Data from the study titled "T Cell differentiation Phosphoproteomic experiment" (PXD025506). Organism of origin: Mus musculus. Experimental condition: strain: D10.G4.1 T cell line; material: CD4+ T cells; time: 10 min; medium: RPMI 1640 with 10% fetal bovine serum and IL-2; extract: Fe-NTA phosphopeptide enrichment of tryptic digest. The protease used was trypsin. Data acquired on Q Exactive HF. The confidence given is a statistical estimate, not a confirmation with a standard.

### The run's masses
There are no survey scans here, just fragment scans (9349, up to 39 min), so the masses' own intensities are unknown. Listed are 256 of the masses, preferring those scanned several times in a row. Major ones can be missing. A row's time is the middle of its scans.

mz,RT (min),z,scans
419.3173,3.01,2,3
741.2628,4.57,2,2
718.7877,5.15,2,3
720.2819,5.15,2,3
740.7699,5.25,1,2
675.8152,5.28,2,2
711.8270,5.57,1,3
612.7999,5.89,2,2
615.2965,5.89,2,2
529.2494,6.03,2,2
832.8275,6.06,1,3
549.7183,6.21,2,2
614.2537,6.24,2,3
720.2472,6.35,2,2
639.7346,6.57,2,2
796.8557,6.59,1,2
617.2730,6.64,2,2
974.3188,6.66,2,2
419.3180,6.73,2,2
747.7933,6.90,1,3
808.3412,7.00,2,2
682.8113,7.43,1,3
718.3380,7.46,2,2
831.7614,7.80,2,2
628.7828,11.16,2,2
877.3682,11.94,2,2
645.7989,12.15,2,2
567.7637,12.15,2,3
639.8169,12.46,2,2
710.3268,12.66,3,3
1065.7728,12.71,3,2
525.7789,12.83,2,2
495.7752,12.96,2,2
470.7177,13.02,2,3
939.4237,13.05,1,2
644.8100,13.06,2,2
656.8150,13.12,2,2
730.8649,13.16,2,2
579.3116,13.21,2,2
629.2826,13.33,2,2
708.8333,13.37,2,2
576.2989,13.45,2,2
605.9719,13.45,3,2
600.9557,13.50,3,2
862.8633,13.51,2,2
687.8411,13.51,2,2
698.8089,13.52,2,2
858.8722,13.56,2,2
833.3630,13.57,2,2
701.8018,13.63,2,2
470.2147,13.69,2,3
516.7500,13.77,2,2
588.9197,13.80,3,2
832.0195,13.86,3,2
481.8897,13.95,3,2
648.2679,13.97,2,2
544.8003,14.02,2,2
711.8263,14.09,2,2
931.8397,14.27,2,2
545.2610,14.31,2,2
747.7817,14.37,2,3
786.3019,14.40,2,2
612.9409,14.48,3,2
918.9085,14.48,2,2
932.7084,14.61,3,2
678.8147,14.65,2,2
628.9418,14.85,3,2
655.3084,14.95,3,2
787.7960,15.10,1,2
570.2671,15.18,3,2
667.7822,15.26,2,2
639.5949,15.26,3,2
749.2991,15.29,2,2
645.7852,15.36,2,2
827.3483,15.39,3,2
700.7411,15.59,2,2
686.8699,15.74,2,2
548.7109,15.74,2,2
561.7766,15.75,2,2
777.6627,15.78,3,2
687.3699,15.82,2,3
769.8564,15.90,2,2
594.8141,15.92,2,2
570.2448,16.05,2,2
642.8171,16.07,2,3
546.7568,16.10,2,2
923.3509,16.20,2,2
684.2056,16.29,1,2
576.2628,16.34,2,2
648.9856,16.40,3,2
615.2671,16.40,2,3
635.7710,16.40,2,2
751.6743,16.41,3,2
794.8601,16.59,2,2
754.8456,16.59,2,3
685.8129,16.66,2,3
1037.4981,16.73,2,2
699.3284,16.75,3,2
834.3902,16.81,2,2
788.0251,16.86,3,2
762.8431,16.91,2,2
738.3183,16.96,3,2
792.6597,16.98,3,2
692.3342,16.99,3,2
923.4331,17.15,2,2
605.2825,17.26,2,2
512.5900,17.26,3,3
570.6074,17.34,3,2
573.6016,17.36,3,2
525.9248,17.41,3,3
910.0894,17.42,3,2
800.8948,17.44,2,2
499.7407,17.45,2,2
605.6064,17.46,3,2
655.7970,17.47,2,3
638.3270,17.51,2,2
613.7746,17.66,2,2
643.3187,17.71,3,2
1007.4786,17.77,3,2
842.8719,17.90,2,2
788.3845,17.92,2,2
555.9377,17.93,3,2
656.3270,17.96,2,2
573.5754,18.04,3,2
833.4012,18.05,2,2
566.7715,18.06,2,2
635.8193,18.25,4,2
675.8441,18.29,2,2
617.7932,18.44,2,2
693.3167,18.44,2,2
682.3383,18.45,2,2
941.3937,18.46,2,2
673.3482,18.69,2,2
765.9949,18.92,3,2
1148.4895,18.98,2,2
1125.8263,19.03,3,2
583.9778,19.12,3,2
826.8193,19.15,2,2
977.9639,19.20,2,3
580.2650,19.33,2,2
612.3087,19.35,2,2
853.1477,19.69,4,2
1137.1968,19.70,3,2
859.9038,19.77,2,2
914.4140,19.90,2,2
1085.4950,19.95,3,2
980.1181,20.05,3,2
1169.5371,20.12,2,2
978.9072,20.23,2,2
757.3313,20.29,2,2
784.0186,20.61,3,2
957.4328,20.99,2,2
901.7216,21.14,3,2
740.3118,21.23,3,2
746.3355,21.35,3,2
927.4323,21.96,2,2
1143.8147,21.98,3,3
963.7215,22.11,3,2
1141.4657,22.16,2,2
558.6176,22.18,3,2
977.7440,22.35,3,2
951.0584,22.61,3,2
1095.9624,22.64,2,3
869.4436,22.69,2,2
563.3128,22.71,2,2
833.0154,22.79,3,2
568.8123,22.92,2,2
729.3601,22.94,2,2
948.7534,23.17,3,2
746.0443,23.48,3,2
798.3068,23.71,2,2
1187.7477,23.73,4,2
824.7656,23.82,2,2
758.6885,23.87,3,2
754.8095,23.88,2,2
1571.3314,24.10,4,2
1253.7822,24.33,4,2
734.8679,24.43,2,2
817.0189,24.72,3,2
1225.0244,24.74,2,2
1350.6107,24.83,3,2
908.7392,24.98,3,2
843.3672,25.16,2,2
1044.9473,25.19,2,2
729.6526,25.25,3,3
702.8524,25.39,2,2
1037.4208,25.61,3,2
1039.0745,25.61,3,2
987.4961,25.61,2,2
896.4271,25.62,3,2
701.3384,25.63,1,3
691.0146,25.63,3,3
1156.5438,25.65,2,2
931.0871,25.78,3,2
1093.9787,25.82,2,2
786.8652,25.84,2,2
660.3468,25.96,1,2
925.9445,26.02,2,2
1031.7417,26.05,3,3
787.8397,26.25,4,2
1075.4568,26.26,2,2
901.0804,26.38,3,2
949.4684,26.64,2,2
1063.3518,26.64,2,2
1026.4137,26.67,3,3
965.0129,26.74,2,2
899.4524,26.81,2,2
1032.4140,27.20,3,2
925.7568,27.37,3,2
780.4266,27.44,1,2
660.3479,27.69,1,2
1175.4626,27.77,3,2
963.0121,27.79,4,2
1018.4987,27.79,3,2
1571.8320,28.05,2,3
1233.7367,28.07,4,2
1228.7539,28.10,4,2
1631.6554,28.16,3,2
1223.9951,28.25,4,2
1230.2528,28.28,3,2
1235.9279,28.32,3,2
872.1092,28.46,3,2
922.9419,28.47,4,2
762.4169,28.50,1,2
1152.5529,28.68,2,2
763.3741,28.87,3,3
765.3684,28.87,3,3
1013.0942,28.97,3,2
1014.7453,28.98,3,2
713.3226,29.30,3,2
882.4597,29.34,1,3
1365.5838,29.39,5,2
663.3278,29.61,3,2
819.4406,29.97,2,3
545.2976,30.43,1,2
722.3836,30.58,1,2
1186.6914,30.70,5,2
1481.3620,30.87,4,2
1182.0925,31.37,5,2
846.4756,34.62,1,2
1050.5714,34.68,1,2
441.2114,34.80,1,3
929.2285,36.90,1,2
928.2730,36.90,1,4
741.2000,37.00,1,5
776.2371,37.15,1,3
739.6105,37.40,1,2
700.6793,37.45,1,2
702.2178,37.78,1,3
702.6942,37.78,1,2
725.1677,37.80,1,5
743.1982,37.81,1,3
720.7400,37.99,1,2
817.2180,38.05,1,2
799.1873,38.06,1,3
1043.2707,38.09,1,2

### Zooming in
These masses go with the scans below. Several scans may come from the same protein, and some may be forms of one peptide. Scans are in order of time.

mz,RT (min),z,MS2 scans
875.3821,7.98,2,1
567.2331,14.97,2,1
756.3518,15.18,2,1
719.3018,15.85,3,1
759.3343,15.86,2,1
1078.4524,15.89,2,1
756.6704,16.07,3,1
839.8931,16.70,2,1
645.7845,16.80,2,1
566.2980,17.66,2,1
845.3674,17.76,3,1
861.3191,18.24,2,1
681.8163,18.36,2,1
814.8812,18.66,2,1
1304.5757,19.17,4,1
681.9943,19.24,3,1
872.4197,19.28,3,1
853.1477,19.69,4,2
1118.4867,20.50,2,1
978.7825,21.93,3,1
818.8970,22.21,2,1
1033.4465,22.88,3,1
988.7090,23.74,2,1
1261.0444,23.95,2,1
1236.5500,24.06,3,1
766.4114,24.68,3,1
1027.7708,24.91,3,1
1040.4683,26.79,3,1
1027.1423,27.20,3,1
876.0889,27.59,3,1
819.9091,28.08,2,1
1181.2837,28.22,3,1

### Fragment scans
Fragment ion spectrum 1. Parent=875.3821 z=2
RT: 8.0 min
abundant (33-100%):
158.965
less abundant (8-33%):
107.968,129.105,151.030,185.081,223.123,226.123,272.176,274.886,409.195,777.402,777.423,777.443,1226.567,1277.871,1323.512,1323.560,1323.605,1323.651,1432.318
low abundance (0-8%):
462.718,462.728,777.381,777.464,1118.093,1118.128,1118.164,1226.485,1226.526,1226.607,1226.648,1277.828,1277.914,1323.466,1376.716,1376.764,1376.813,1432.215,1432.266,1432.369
Likeliest peptide: GSGPQPSPVSSQDSS[Phospho]PR (0.35); else GSGPQPS[Phospho]PVSSQDSSPR (0.05); else GSGPQPSPVSS[Phospho]QDSSPR (0.05)
Protein: PH and SEC7 domain-containing protein 4 (Psd4, Q8BLR5), if the peptide is right
Interpreted peaks under the best match: 272.18 = y2, 1226.49 = y11, 1323.56 = y12

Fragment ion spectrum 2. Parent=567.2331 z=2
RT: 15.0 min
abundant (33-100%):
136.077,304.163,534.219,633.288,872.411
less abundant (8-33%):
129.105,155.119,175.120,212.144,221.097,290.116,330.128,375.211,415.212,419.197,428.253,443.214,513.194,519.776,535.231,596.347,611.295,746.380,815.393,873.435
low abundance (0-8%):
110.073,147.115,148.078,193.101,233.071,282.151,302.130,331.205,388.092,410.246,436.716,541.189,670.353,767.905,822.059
Likeliest peptide: YGS[Phospho]IVDDER (0.99)
Protein: Ras GTPase-activating-like protein IQGAP2 (Iqgap2, Q3UQ44)
Interpreted peaks: 136.08 = Imm-Y, 175.12 = y1, 193.10 = a2, 221.10 = b2, 290.12 = b3-98, 304.16 = y2, 388.09 = b3, 436.72 = y8-98^2, 443.21 = internal IVDD, 534.22 = y4, 633.29 = y5, 815.39 = y7-98, 872.41 = y8-98

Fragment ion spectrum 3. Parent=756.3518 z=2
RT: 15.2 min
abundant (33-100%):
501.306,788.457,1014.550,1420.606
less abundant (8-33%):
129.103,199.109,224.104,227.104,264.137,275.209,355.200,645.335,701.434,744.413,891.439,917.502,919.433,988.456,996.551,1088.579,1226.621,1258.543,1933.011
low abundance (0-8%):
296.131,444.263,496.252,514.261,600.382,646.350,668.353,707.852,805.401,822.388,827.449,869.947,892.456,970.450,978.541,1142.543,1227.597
Likeliest peptide: VASS[Phospho]PVM[Oxidation]VSNPATR (0.80); else VAS[Phospho]SPVM[Oxidation]VSNPATR (0.10)
Protein: Host cell factor 1 (Hcfc1, Q61191)
Interpreted peaks under the best match: 444.26 = y4, 645.34 = y6, 744.41 = y7, 891.44 = y8, 970.45 = b10-98

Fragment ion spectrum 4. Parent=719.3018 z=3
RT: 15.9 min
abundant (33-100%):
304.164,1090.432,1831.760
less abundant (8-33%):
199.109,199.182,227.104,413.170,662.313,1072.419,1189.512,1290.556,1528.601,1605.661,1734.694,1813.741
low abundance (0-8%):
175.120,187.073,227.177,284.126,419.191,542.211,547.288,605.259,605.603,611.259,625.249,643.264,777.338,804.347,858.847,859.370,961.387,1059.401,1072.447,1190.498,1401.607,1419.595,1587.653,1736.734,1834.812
Likeliest peptide: LLPEGEETVES[Phospho]DDDKDER (0.90)
Protein: UPF0690 protein C1orf52 homolog (Q9CWU4)
Interpreted peaks: 175.12 = y1, 187.07 = internal EG, 199.11 = internal PE-28, 199.18 = a2, 227.10 = internal PE, 227.18 = b2, 284.13 = internal PEG, 304.16 = y2, 413.17 = internal PEGE, 419.19 = y3, 542.21 = internal PEGEE, 547.29 = y4, 643.26 = internal PEGEET, 662.31 = y5, 777.34 = y6, 961.39 = y8-98, 1090.43 = y9-98, 1189.51 = y10-98, 1290.56 = y11-98, 1419.60 = y12-98, 1605.66 = y14-98, 1734.69 = y15-98, 1831.76 = y16-98

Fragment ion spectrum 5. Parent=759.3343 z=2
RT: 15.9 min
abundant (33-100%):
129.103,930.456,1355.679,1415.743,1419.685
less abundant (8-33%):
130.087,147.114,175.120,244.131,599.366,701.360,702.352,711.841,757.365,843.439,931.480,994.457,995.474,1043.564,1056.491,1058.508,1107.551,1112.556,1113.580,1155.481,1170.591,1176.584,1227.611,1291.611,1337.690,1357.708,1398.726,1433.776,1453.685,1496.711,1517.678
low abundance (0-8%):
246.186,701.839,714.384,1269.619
Likeliest peptide: KDS[Phospho]ISEDEM[Oxidation]VLR (0.90)
Protein: WD and tetratricopeptide repeats protein 1 (Wdtc1, Q80ZK9)
Interpreted peaks: 175.12 = y1, 244.13 = b2, 930.46 = y8-64, 994.46 = y8, 1107.55 = y9

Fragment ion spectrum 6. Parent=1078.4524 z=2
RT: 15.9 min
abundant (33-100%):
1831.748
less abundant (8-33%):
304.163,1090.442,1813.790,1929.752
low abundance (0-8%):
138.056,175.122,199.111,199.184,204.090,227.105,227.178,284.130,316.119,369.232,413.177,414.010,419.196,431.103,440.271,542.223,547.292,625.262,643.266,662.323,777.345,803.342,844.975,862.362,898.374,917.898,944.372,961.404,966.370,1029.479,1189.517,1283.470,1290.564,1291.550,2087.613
Same neutral mass as scan 4, in a different charge state and at about the same time. Recurring here: that scan's b2, y1, y2, y3, y4, y5 and y6.
Likeliest peptide: LLPEGEETVES[Phospho]DDDKDER (0.99)
Protein: UPF0690 protein C1orf52 homolog (Q9CWU4)
Interpreted peaks: 175.12 = y1, 199.11 = internal PE-28, 199.18 = a2, 227.11 = internal PE, 227.18 = b2, 284.13 = internal PEG, 304.16 = y2, 316.12 = internal EGE, 419.20 = y3, 547.29 = y4, 643.27 = internal PEGEET, 662.32 = y5, 777.35 = y6, 803.34 = y14-98^2, 917.90 = b16-18^2, 961.40 = y8-98, 1029.48 = precursor-98^2, 1090.44 = y9-98, 1189.52 = y10-98, 1290.56 = y11-98, 1831.75 = y16-98, 1929.75 = y16

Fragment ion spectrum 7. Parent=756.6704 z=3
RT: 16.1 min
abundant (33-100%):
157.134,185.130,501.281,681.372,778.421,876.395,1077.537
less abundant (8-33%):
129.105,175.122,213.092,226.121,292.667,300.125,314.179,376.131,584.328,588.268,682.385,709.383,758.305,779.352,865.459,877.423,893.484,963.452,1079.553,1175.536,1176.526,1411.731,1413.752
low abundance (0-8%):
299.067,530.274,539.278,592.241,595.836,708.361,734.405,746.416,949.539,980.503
Likeliest peptide: ALEAGGSTSAM[Oxidation]TPDSPPT[Phospho]PTQR (0.90)
Protein: Interferon gamma receptor 1 (Ifngr1, P15261)
Interpreted peaks: 157.13 = a2, 175.12 = y1, 185.13 = b2, 292.67 = y5-98^2, 314.18 = b3, 376.13 = internal PPT[Phospho], 501.28 = y4, 539.28 = y10-98^2, 584.33 = y5-98, 588.27 = y10^2, 681.37 = y6-98, 778.42 = y7-98, 779.35 = y6, 865.46 = y8-98, 876.40 = y7, 963.45 = y8, 980.50 = y9-98, 1077.54 = y10-98, 1175.54 = y10

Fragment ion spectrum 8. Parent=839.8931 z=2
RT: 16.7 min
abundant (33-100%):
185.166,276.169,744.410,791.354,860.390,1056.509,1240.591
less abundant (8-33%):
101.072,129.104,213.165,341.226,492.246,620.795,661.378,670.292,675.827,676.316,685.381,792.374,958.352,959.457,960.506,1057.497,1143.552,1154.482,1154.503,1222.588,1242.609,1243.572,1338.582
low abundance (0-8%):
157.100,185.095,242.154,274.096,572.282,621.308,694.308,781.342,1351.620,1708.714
Likeliest peptide: VLQPSPVS[Phospho]PSDTDTR (0.99)
Protein: Gem (Nuclear organelle) associated protein 4 (Gemin4, Q6P6L6)
Interpreted peaks: 101.07 = Imm-Q, 157.10 = internal PS-28, 185.10 = internal PS, 185.17 = a2, 213.17 = b2, 242.15 = internal LQ, 276.17 = y2, 341.23 = b3, 492.25 = y4, 572.28 = y11-98^2, 620.80 = y12-98^2, 694.31 = y6, 781.34 = y14-18^2, 791.35 = y7, 860.39 = y8-98, 958.35 = y8, 959.46 = y9-98, 1056.51 = y10-98, 1143.55 = y11-98, 1154.48 = y10, 1240.59 = y12-98, 1338.58 = y12

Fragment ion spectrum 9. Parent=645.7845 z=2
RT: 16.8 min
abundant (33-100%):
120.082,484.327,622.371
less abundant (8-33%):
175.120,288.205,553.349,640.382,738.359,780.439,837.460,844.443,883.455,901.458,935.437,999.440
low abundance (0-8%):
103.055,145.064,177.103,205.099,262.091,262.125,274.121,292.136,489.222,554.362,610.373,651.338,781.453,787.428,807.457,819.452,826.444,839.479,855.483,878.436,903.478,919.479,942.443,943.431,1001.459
Likeliest peptide: SGFGGM[Oxidation]SS[Phospho]PVIR (0.98)
Protein: Nuclear pore complex protein Nup107 (Nup107, Q8BH74)
Interpreted peaks: 120.08 = Imm-F, 145.06 = b2, 175.12 = y1, 177.10 = internal GF-28, 205.10 = internal GF, 274.12 = b3-18, 288.21 = y2, 484.33 = y4, 553.35 = y5-98, 640.38 = y6-98, 738.36 = y6, 844.44 = y8-98, 901.46 = y9-98, 935.44 = y9-64, 999.44 = y9

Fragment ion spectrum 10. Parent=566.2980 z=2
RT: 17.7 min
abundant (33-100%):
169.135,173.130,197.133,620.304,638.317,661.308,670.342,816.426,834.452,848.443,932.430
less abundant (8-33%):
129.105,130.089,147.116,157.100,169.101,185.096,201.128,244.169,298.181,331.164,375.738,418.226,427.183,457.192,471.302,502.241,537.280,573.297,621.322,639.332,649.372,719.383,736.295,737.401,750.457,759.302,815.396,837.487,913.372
Likeliest peptide: AEPPPQGNPPK (0.90)
Protein: Insulin receptor substrate-3 (Irs3, O54718)
Interpreted peaks: 130.09 = y1-17, 244.17 = y2, 620.30 = b6, 737.40 = y7, 834.45 = y8

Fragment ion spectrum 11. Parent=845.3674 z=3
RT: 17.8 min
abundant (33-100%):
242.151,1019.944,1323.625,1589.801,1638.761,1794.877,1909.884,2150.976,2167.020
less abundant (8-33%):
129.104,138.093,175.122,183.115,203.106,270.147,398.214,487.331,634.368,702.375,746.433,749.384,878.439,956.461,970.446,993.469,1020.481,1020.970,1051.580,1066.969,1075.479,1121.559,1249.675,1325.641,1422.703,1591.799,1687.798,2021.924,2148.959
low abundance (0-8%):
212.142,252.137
Likeliest peptide: S[Phospho]SIQEDGVSEVSDKDEDSLASTR (0.45); else SS[Phospho]IQEDGVSEVSDKDEDSLASTR (0.45)
Protein: tRNA methyltransferase 10 homolog C (Trmt10c, Q3UFY8)
Interpreted peaks under the best match: 175.12 = y1, 270.15 = b3-98, 398.21 = b4-98, 634.37 = y6, 749.38 = y7, 878.44 = y8, 993.47 = y9, 1019.94 = y19^2, 1075.48 = y20-17^2, 1121.56 = y10, 1323.63 = y12, 1422.70 = y13, 1638.76 = y15, 1794.88 = y17, 1909.88 = y18, 2021.92 = y19-17, 2148.96 = y20-18, 2167.02 = y20

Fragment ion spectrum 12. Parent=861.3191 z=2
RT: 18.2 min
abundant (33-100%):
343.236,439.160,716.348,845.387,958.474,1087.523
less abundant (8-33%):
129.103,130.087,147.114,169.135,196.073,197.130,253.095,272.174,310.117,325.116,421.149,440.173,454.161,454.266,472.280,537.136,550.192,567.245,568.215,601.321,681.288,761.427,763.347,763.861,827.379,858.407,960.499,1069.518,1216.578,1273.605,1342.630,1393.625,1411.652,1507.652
Likeliest peptide: GGS[Phospho]S[Phospho]GEELEDEEPVK (0.99)
Protein: Hepatoma-derived growth factor-related protein 2 (Hdgfl2, Q3UMU9)
Interpreted peaks: 129.10 = y1-18, 130.09 = y1-17, 147.11 = y1, 169.14 = internal PV-28, 197.13 = internal PV, 343.24 = y3, 454.27 = y4-18, 472.28 = y4, 537.14 = b6-98, 601.32 = y5, 716.35 = y6, 827.38 = y7-18, 845.39 = y7, 958.47 = y8, 1069.52 = y9-18, 1087.52 = y9, 1216.58 = y10, 1273.61 = y11, 1342.63 = y12-98

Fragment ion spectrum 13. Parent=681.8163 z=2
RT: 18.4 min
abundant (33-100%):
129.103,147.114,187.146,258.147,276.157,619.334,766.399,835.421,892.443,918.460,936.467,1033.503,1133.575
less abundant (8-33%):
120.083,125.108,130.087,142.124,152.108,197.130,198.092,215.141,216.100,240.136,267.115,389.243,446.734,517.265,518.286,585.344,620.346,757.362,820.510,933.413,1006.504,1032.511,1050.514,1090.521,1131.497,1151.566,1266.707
Likeliest peptide: LTNTS[Phospho]FTEIEK (0.98)
Protein: ADP-ribosylation factor GTPase-activating protein 3 (Arfgap3, Q9D8S3)
Interpreted peaks: 120.08 = Imm-F, 129.10 = y1-18, 130.09 = y1-17, 147.11 = y1, 187.15 = a2, 197.13 = b2-18, 215.14 = b2, 216.10 = internal TN, 258.15 = y2-18, 276.16 = y2, 389.24 = y3, 518.29 = y4, 619.33 = y5, 766.40 = y6, 835.42 = y7-98, 936.47 = y8-98, 1050.51 = y9-98, 1151.57 = y10-98

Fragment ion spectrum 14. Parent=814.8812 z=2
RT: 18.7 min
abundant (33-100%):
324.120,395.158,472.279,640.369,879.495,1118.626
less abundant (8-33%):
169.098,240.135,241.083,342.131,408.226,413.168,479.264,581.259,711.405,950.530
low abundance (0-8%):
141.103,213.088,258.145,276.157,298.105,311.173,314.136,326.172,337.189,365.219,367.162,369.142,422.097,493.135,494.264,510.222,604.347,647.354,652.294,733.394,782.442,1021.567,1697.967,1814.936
Likeliest peptide: [Acetyl]-S[Phospho]ETAPAAPAAPAPVEK (0.85)
Protein: Histone H1.3 (H1-3, P43277)
Interpreted peaks: 141.10 = internal AP-28, 169.10 = internal AP, 240.14 = internal APA, 241.08 = b2-98, 258.15 = y2-18, 276.16 = y2, 311.17 = internal APAA, 326.17 = internal PVE, 337.19 = internal PAAP, 342.13 = b3-98, 365.22 = internal PAPV, 408.23 = internal PAAPA, 413.17 = b4-98, 422.10 = b3-18, 472.28 = y4, 479.26 = internal PAAPAA, 493.14 = b4-18, 494.26 = internal PAPVE, 510.22 = b5-98, 581.26 = b6-98, 640.37 = y6, 652.29 = b7-98, 711.41 = y7, 782.44 = y8, 879.50 = y9, 950.53 = y10, 1021.57 = y11, 1118.63 = y12

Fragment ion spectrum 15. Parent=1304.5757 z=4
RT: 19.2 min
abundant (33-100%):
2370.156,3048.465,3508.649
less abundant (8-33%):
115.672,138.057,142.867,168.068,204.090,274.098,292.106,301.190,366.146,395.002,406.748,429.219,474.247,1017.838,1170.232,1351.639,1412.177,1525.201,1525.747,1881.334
Likeliest peptide: unidentified

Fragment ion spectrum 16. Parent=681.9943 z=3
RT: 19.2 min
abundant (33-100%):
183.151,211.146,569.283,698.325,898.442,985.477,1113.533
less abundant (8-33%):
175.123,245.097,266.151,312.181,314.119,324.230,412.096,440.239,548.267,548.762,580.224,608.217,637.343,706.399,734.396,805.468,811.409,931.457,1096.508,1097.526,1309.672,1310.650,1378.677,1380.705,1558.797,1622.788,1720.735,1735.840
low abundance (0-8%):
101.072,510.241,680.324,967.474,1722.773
Likeliest peptide: PILPM[Oxidation]S[Phospho]PVQSSLEEQHR (0.98)
Protein: PH and SEC7 domain-containing protein 4 (Psd4, Q8BLR5)
Interpreted peaks: 101.07 = Imm-Q, 183.15 = a2, 211.15 = b2, 245.10 = internal PM[Oxidation], 312.18 = y2, 324.23 = b3, 412.10 = internal PM[Oxidation]S[Phospho], 440.24 = y3, 548.27 = y9-18^2, 548.76 = y9-17^2, 569.28 = y4, 608.22 = internal PM[Oxidation]S[Phospho]PV, 637.34 = b6-98, 698.33 = y5, 734.40 = b7-98, 811.41 = y6, 898.44 = y7, 985.48 = y8, 1096.51 = y9-17, 1113.53 = y9, 1378.68 = y12-98, 1720.74 = y14, 1735.84 = y15-98

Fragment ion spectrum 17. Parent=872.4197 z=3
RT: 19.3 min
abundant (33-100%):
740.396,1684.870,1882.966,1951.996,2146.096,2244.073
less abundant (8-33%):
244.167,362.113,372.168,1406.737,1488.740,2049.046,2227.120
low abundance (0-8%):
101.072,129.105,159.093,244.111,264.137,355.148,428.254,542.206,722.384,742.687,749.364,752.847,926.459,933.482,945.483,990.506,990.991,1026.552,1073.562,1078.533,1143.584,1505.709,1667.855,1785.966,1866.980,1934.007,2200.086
Likeliest peptide: WGQPPS[Phospho]PTPVPRPPDADPNTPSPK (0.90)
Interpreted peaks: 101.07 = Imm-Q, 159.09 = Imm-W, 244.11 = b2, 244.17 = y2, 362.11 = internal PPS[Phospho], 372.17 = b3, 428.25 = y4, 722.38 = y7-18, 740.40 = y7, 926.46 = y9, 933.48 = y18-17^2, 1073.56 = y21-98^2, 1488.74 = y14, 1667.86 = y16-17, 1684.87 = y16, 1882.97 = y18, 1952.00 = y19-98, 2049.05 = y20-98, 2146.10 = y21-98, 2244.07 = y21

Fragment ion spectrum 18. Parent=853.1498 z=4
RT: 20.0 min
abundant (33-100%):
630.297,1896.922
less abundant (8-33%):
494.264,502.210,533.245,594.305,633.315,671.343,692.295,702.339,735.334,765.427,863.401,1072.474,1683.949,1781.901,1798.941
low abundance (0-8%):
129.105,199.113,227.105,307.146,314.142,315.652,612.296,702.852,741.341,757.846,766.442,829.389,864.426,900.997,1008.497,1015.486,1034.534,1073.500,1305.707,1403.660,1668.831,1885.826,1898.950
Likeliest peptide: RLS[Phospho]LTPDPEKGEPPALDPESQGGEAQPPEC[Carbamidomethyl]K (0.60); else RLSLT[Phospho]PDPEKGEPPALDPESQGGEAQPPEC[Carbamidomethyl]K (0.30)
Protein: FK506-binding protein 15 (Fkbp15, Q6P9Q6)
Interpreted peaks under the best match: 129.11 = y1-18, 227.11 = internal PE, 307.15 = y2, 315.65 = y5^2, 494.26 = internal PPALD, 533.25 = y4, 612.30 = y5-18, 630.30 = y5, 633.32 = b5-18, 702.34 = b12^2, 741.34 = y6-17, 765.43 = b7-98, 829.39 = y7, 863.40 = b7, 1072.47 = y10, 1305.71 = b12-98, 1403.66 = b12, 1668.83 = b15, 1683.95 = b16-98, 1781.90 = b16, 1798.94 = b17-98, 1896.92 = b17

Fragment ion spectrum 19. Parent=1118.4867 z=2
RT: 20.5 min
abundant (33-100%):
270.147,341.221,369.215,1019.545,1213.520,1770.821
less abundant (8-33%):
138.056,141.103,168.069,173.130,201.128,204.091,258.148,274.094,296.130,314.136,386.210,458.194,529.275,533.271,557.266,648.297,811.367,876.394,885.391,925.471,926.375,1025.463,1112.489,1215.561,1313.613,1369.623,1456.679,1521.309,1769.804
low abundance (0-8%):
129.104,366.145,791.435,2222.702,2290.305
Likeliest peptide: SLS[Phospho]VPTDSGVTSVDYDEEQK (0.75); else S[Phospho]LSVPTDSGVTSVDYDEEQK (0.15)
Protein: NHS-like protein 2 (Nhsl2, B1AXH1)
Interpreted peaks under the best match: 129.10 = y1-18, 173.13 = a2, 258.15 = y2-17, 270.15 = b3-98, 314.14 = internal PTD, 369.22 = b4-98, 386.21 = y3-18, 458.19 = internal PTDSG, 648.30 = y11-17^2, 876.39 = y16-18^2, 885.39 = y16^2, 925.47 = b10-98, 926.38 = y7, 1112.49 = y9, 1213.52 = y10, 1369.62 = y12, 1769.80 = y16

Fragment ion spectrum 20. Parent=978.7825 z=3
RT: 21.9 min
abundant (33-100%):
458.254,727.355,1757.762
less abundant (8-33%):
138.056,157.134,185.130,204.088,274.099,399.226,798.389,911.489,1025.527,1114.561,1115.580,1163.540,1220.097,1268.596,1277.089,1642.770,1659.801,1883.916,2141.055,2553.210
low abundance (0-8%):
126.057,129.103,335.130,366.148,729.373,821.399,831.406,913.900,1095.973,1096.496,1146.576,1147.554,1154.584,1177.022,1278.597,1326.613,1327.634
Likeliest peptide: IAVDLS[Phospho]DQEEETAGKNENLAPGDWPR (0.70); else IAVDLSDQEEET[Phospho]AGKNENLAPGDWPR (0.20)
Protein: tRNA (guanine(26)-N(2))-dimethyltransferase (Trmt1, Q3TX08)
Interpreted peaks under the best match: 157.13 = a2, 185.13 = b2, 399.23 = b4, 458.25 = y3, 727.36 = y6, 798.39 = y7, 911.49 = y8, 1025.53 = y9, 1095.97 = b20-17^2, 1154.58 = y10, 1268.60 = y11, 1277.09 = y23-98^2, 1326.61 = y24-98^2, 1883.92 = y17, 2553.21 = y23-98

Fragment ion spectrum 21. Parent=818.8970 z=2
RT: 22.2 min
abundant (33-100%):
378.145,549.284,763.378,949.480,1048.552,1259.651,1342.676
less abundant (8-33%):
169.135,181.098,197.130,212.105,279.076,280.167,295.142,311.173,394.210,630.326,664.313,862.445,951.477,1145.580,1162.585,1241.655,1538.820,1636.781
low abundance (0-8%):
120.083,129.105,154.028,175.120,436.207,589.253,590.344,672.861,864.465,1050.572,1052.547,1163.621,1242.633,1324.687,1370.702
Likeliest peptide: VPT[Phospho]PNVSVVDLTC[Carbamidomethyl]R (0.99)
Protein: Glyceraldehyde-3-phosphate dehydrogenase (Gapdh, P16858) (or a close relative)
Interpreted peaks: 169.14 = a2, 175.12 = y1, 197.13 = b2, 212.11 = internal PN, 279.08 = internal PT[Phospho], 280.17 = b3-98, 311.17 = internal PNV, 378.15 = b3, 549.28 = y4, 630.33 = y11^2, 664.31 = y5, 763.38 = y6, 862.45 = y7, 949.48 = y8, 1048.55 = y9, 1145.58 = y10-17, 1162.59 = y10, 1241.66 = y11-18, 1242.63 = y11-17, 1259.65 = y11, 1342.68 = y12-98, 1636.78 = precursor

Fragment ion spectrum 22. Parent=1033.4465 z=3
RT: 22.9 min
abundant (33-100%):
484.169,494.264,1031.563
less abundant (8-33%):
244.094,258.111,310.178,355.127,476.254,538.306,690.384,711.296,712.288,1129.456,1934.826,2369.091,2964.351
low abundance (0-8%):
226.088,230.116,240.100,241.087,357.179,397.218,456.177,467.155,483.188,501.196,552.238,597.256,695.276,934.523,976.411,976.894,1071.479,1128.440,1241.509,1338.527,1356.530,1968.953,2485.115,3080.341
Likeliest peptide: QENELDLGSDTADHGGC[Carbamidomethyl]ST[Phospho]PPFPVPSYK (0.30); else QENELDLGSDTADHGGC[Carbamidomethyl]S[Phospho]TPPFPVPSYK (0.15); else QENELDLGS[Phospho]DTADHGGC[Carbamidomethyl]STPPFPVPSYK (0.10)
Protein: PH and SEC7 domain-containing protein 4 (Psd4, Q8BLR5), if the peptide is right
Interpreted peaks under the best match: 230.12 = a2, 240.10 = b2-18, 244.09 = internal EN, 258.11 = b2, 310.18 = y2, 355.13 = b3-17, 357.18 = internal NEL, 476.25 = y4-18, 483.19 = b4-18, 484.17 = b4-17, 494.26 = y4, 501.20 = b4, 538.31 = internal PPFPV, 597.26 = b5-17, 690.38 = y6, 711.30 = b6-18, 712.29 = b6-17, 1031.56 = y9

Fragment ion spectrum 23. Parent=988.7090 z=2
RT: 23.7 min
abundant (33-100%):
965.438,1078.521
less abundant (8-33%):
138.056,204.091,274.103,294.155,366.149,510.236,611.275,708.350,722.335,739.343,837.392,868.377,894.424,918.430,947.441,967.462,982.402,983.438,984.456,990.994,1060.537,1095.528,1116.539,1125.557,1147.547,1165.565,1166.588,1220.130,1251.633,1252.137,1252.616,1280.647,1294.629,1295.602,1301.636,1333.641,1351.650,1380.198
Likeliest peptide: not identified

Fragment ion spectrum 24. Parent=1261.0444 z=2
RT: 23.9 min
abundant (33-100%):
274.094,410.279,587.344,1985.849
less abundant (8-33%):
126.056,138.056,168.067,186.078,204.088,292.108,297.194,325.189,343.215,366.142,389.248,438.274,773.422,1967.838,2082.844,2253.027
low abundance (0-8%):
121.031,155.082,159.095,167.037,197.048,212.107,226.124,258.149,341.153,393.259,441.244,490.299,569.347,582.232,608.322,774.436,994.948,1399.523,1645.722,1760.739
Likeliest peptide: LGPGLPQDGS[Phospho]DEEDEEWPTLEK (0.90)
Protein: Bystin (Bysl, O54825)
Interpreted peaks: 155.08 = internal GP, 159.10 = Imm-W, 258.15 = y2-18, 297.19 = a4, 325.19 = b4, 410.28 = a5, 438.27 = b5, 587.34 = y5, 773.42 = y6, 1760.74 = y15-98, 1985.85 = y17-98, 2253.03 = y20-98

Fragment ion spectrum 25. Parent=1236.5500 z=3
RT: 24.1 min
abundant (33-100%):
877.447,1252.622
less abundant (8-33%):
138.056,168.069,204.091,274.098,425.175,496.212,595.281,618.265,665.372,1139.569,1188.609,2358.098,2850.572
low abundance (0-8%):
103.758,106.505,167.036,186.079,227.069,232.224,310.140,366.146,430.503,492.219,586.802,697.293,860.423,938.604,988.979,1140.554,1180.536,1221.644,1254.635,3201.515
Likeliest peptide: GTSVM[Oxidation]VTHYFLPPDDAVQSDDDS[Phospho]GTVPDYNQLK (0.30); else GTSVM[Oxidation]VTHYFLPPDDAVQS[Phospho]DDDSGTVPDYNQLK (0.20); else GTSVM[Oxidation]VTHYFLPPDDAVQSDDDSGT[Phospho]VPDYNQLK (0.10)
Protein: Host cell factor 1 (Hcfc1, Q61191), if the peptide is right
Interpreted peaks under the best match: 310.14 = internal PPD, 492.22 = b5, 665.37 = y5, 860.42 = y7-17, 877.45 = y7, 1188.61 = b11-64, 1252.62 = b11

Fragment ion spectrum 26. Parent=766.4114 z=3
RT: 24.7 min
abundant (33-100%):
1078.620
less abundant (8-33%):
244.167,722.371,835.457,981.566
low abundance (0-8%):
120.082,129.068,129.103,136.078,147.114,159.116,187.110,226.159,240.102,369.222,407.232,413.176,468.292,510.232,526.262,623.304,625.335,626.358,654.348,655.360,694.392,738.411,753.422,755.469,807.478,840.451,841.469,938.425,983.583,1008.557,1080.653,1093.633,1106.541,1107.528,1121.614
Likeliest peptide: SVS[Phospho]LVKDEPALPPEGELVLPK (0.70); else S[Phospho]VSLVKDEPALPPEGELVLPK (0.20)
Protein: NHS-like protein 2 (Nhsl2, B1AXH1)
Interpreted peaks under the best match: 129.10 = y1-18, 147.11 = y1, 159.12 = a2, 187.11 = b2, 244.17 = y2, 623.30 = internal PPEGEL, 755.47 = y7, 840.45 = b8-98, 938.43 = b8, 981.57 = y9, 1078.62 = y10

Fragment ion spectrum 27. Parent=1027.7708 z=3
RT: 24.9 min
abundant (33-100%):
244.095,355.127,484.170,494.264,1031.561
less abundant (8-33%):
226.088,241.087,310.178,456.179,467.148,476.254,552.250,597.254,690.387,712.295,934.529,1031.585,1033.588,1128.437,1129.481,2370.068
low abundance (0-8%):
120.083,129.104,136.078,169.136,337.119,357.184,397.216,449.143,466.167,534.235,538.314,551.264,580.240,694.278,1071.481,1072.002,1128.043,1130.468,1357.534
Likeliest peptide: [Gln->pyro-Glu]-QENELDLGSDTADHGGC[Carbamidomethyl]ST[Phospho]PPFPVPSYK (0.50); else [Gln->pyro-Glu]-QENELDLGSDTADHGGC[Carbamidomethyl]S[Phospho]TPPFPVPSYK (0.25); else [Gln->pyro-Glu]-QENELDLGS[Phospho]DTADHGGC[Carbamidomethyl]STPPFPVPSYK (0.10)
Protein: PH and SEC7 domain-containing protein 4 (Psd4, Q8BLR5)
Interpreted peaks under the best match: 120.08 = Imm-F, 129.10 = y1-18, 136.08 = Imm-Y, 244.10 = internal EN, 310.18 = y2, 337.12 = b3-18, 355.13 = b3, 456.18 = a4, 467.15 = b4-17, 476.25 = y4-18, 484.17 = b4, 494.26 = y4, 597.25 = b5, 690.39 = y6, 694.28 = b6-18, 1031.56 = y9

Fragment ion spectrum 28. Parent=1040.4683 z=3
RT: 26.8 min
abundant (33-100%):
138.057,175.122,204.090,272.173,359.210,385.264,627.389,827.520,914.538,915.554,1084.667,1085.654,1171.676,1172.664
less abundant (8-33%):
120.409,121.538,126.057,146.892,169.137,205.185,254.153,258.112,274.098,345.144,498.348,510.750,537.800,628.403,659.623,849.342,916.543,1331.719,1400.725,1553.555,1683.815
Likeliest peptide: DSSQESQSGTVSDAELS[Phospho]C[Carbamidomethyl]SGISSLEILPR (0.45); else DSS[Phospho]QESQSGTVSDAELSC[Carbamidomethyl]SGISSLEILPR (0.10); else DSSQES[Phospho]QSGTVSDAELSC[Carbamidomethyl]SGISSLEILPR (0.10); else DS[Phospho]SQESQSGTVSDAELSC[Carbamidomethyl]SGISSLEILPR (0.10)
Protein: Deoxynucleotidyltransferase terminal-interacting protein 2 (Dnttip2, Q8R2M2), if the peptide is right
Interpreted peaks under the best match: 175.12 = y1, 272.17 = y2, 345.14 = internal SQE, 385.26 = y3, 498.35 = y4, 627.39 = y5, 827.52 = y7, 849.34 = b8, 914.54 = y8, 1084.67 = y10, 1171.68 = y11, 1331.72 = y12, 1400.73 = y13-98

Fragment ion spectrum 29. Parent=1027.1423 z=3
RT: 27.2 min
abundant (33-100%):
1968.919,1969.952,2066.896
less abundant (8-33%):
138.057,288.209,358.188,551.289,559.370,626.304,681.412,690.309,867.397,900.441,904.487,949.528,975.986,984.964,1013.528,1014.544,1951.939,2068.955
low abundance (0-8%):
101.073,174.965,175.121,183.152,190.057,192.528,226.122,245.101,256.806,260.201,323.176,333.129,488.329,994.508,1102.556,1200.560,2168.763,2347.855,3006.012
Likeliest peptide: M[Oxidation]GQPM[Oxidation]LPILPPQLDSNDS[Phospho]ETEDATVLR (0.80); else M[Oxidation]GQPM[Oxidation]LPILPPQLDS[Phospho]NDSETEDATVLR (0.05)
Protein: FK506-binding protein 15 (Fkbp15, Q6P9Q6)
Interpreted peaks under the best match: 101.07 = Imm-Q, 175.12 = y1, 226.12 = internal QP, 245.10 = internal PM[Oxidation], 288.21 = y2, 323.18 = internal PPQ, 333.13 = b3, 488.33 = y4, 551.29 = internal PPQLD, 559.37 = y5, 626.30 = b6-64, 681.41 = internal PM[Oxidation]LPIL, 690.31 = b6, 900.44 = b8, 904.49 = y8, 949.53 = b9-64, 984.96 = y18-98^2, 994.51 = precursor-98^3, 1013.53 = b9, 1102.56 = y10-98, 1968.92 = y18-98, 2066.90 = y18

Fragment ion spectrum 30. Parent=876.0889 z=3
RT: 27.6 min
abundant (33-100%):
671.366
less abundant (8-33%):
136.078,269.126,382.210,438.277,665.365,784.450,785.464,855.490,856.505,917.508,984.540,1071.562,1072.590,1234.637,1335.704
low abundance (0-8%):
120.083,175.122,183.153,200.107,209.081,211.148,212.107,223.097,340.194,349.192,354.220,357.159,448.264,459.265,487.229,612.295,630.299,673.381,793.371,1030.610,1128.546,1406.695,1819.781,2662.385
Likeliest peptide: AQS[Phospho]LPSVPLSC[Carbamidomethyl]ATYSEALPNWVR (0.45); else AQSLPS[Phospho]VPLSC[Carbamidomethyl]ATYSEALPNWVR (0.30); else AQSLPSVPLS[Phospho]C[Carbamidomethyl]ATYSEALPNWVR (0.20)
Protein: Patatin-like phospholipase domain-containing protein 2 (Pnpla2, Q8BJ56)
Interpreted peaks under the best match: 136.08 = Imm-Y, 175.12 = y1, 200.11 = b2, 269.13 = b3-98, 382.21 = b4-98, 630.30 = internal PLSC[Carbamidomethyl]AT, 665.37 = b7-98, 671.37 = y5, 784.45 = y6, 855.49 = y7, 984.54 = y8, 1071.56 = y9, 1234.64 = y10, 1335.70 = y11, 1406.70 = y12

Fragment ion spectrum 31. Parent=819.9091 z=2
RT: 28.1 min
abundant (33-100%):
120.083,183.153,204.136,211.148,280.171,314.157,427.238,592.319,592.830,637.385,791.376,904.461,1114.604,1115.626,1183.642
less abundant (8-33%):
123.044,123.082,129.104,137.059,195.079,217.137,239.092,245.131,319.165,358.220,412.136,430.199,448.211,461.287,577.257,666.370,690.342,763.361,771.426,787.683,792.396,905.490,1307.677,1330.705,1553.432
Likeliest peptide: LPFS[Phospho]PIITLEEDGK (0.99)
Protein: NHS-like protein 2 (Nhsl2, B1AXH1)
Interpreted peaks: 120.08 = Imm-F, 129.10 = y1-18, 183.15 = a2, 204.14 = y2, 211.15 = b2, 217.14 = internal PF-28, 245.13 = internal PF, 319.17 = y3, 358.22 = b3, 427.24 = b4-98, 430.20 = y4-18, 448.21 = y4, 577.26 = y5, 592.32 = y11-98^2, 637.39 = b6-98, 690.34 = y6, 763.36 = y13^2, 791.38 = y7, 904.46 = y8, 1114.60 = y10, 1183.64 = y11-98, 1330.71 = y12-98

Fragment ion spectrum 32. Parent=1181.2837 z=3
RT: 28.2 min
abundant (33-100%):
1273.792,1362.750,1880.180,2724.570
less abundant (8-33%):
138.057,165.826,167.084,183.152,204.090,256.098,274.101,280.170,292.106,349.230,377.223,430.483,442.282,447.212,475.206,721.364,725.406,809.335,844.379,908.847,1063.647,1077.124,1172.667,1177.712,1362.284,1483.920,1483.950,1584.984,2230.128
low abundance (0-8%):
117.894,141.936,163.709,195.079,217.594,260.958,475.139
Likeliest peptide: DSAAPS[Phospho]PIPASDSLSADPVVTPLPLPLKPGEPGLR (0.55)
Protein: FK506-binding protein 15 (Fkbp15, Q6P9Q6), if the peptide is right
Interpreted peaks: 256.10 = b3-18, 274.10 = b3, 442.28 = y4, 721.36 = b8-98, 725.41 = y7, 1063.65 = y10, 1077.12 = y21^2, 1273.79 = y12, 1362.28 = y27^2, 1483.92 = y14, 1584.98 = y15, 1880.18 = y18

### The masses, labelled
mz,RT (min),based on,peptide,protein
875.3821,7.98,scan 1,GSGPQPSPVSSQDSS[Phospho]PR (only a guess),"Psd4, if the peptide is right"
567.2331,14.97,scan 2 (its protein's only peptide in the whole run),YGS[Phospho]IVDDER,Iqgap2 (rests on one peptide)
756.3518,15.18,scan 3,VASS[Phospho]PVM[Oxidation]VSNPATR (site uncertain),Hcfc1
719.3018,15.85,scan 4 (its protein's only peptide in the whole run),LLPEGEETVES[Phospho]DDDKDER,UPF0690 protein C1orf52 homolog (Q9CWU4) (rests on one peptide)
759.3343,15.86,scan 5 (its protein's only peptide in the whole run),KDS[Phospho]ISEDEM[Oxidation]VLR,Wdtc1 (rests on one peptide)
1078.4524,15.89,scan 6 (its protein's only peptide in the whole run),LLPEGEETVES[Phospho]DDDKDER,UPF0690 protein C1orf52 homolog (Q9CWU4) (rests on one peptide)
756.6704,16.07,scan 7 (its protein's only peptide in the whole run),ALEAGGSTSAM[Oxidation]TPDSPPT[Phospho]PTQR,Ifngr1 (rests on one peptide)
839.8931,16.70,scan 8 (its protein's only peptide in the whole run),VLQPSPVS[Phospho]PSDTDTR,Gemin4 (rests on one peptide)
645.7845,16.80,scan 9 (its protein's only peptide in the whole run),SGFGGM[Oxidation]SS[Phospho]PVIR,Nup107 (rests on one peptide)
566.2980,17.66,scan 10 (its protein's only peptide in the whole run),AEPPPQGNPPK,Irs3 (rests on one peptide)
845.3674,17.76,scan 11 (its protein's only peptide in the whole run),S[Phospho]SIQEDGVSEVSDKDEDSLASTR (site uncertain),Trmt10c (rests on one peptide)
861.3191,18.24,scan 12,GGS[Phospho]S[Phospho]GEELEDEEPVK,Hdgfl2
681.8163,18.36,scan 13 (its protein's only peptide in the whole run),LTNTS[Phospho]FTEIEK,Arfgap3 (rests on one peptide)
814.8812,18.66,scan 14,[Acetyl]-S[Phospho]ETAPAAPAAPAPVEK,H1-3
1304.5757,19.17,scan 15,unlabelled,-
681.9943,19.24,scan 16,PILPM[Oxidation]S[Phospho]PVQSSLEEQHR,Psd4
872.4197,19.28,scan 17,WGQPPS[Phospho]PTPVPRPPDADPNTPSPK,-
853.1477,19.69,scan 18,RLS[Phospho]LTPDPEKGEPPALDPESQGGEAQPPEC[Carbamidomethyl]K (site uncertain),Fkbp15
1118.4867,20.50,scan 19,SLS[Phospho]VPTDSGVTSVDYDEEQK (site uncertain),Nhsl2
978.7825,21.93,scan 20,IAVDLS[Phospho]DQEEETAGKNENLAPGDWPR (site uncertain),Trmt1
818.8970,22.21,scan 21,VPT[Phospho]PNVSVVDLTC[Carbamidomethyl]R,Gapdh (or a close relative)
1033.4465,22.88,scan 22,QENELDLGSDTADHGGC[Carbamidomethyl]ST[Phospho]PPFPVPSYK (only a guess),"Psd4, if the peptide is right"
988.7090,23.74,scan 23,unlabelled,-
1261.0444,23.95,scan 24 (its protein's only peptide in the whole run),LGPGLPQDGS[Phospho]DEEDEEWPTLEK,Bysl (rests on one peptide)
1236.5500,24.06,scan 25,GTSVM[Oxidation]VTHYFLPPDDAVQSDDDS[Phospho]GTVPDYNQLK (only a guess),"Hcfc1, if the peptide is right"
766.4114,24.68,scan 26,SVS[Phospho]LVKDEPALPPEGELVLPK (site uncertain),Nhsl2
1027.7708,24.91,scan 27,[Gln->pyro-Glu]-QENELDLGSDTADHGGC[Carbamidomethyl]ST[Phospho]PPFPVPSYK (site uncertain),Psd4
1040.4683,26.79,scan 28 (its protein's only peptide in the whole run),DSSQESQSGTVSDAELS[Phospho]C[Carbamidomethyl]SGISSLEILPR (only a guess),"Dnttip2, if the peptide is right (rests on one peptide)"
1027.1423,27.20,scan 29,M[Oxidation]GQPM[Oxidation]LPILPPQLDSNDS[Phospho]ETEDATVLR (site uncertain),Fkbp15
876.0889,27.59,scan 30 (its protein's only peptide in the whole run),AQS[Phospho]LPSVPLSC[Carbamidomethyl]ATYSEALPNWVR (site uncertain),Pnpla2 (rests on one peptide)
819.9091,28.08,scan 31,LPFS[Phospho]PIITLEEDGK,Nhsl2
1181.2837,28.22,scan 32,DSAAPS[Phospho]PIPASDSLSADPVVTPLPLPLKPGEPGLR (uncertain),"Fkbp15, if the peptide is right"

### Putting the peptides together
- Scans 16 and 27: 2 peptides of PH and SEC7 domain-containing protein 4 (Psd4, Q8BLR5). These scans cover residues 255-282 and 861-877 of its 1005 residues. Scans 1 and 22 may belong here too.
- Scans 18 and 29: 2 peptides of FK506-binding protein 15 (Fkbp15, Q6P9Q6). These scans cover residues 369-395 and 1089-1119 of its 1216 residues. Scan 32 may belong here too.
- Scans 19, 26 and 31: 3 peptides of NHS-like protein 2 (Nhsl2, B1AXH1). These scans cover residues 497-516, 573-593 and 1025-1038 of its 1219 residues.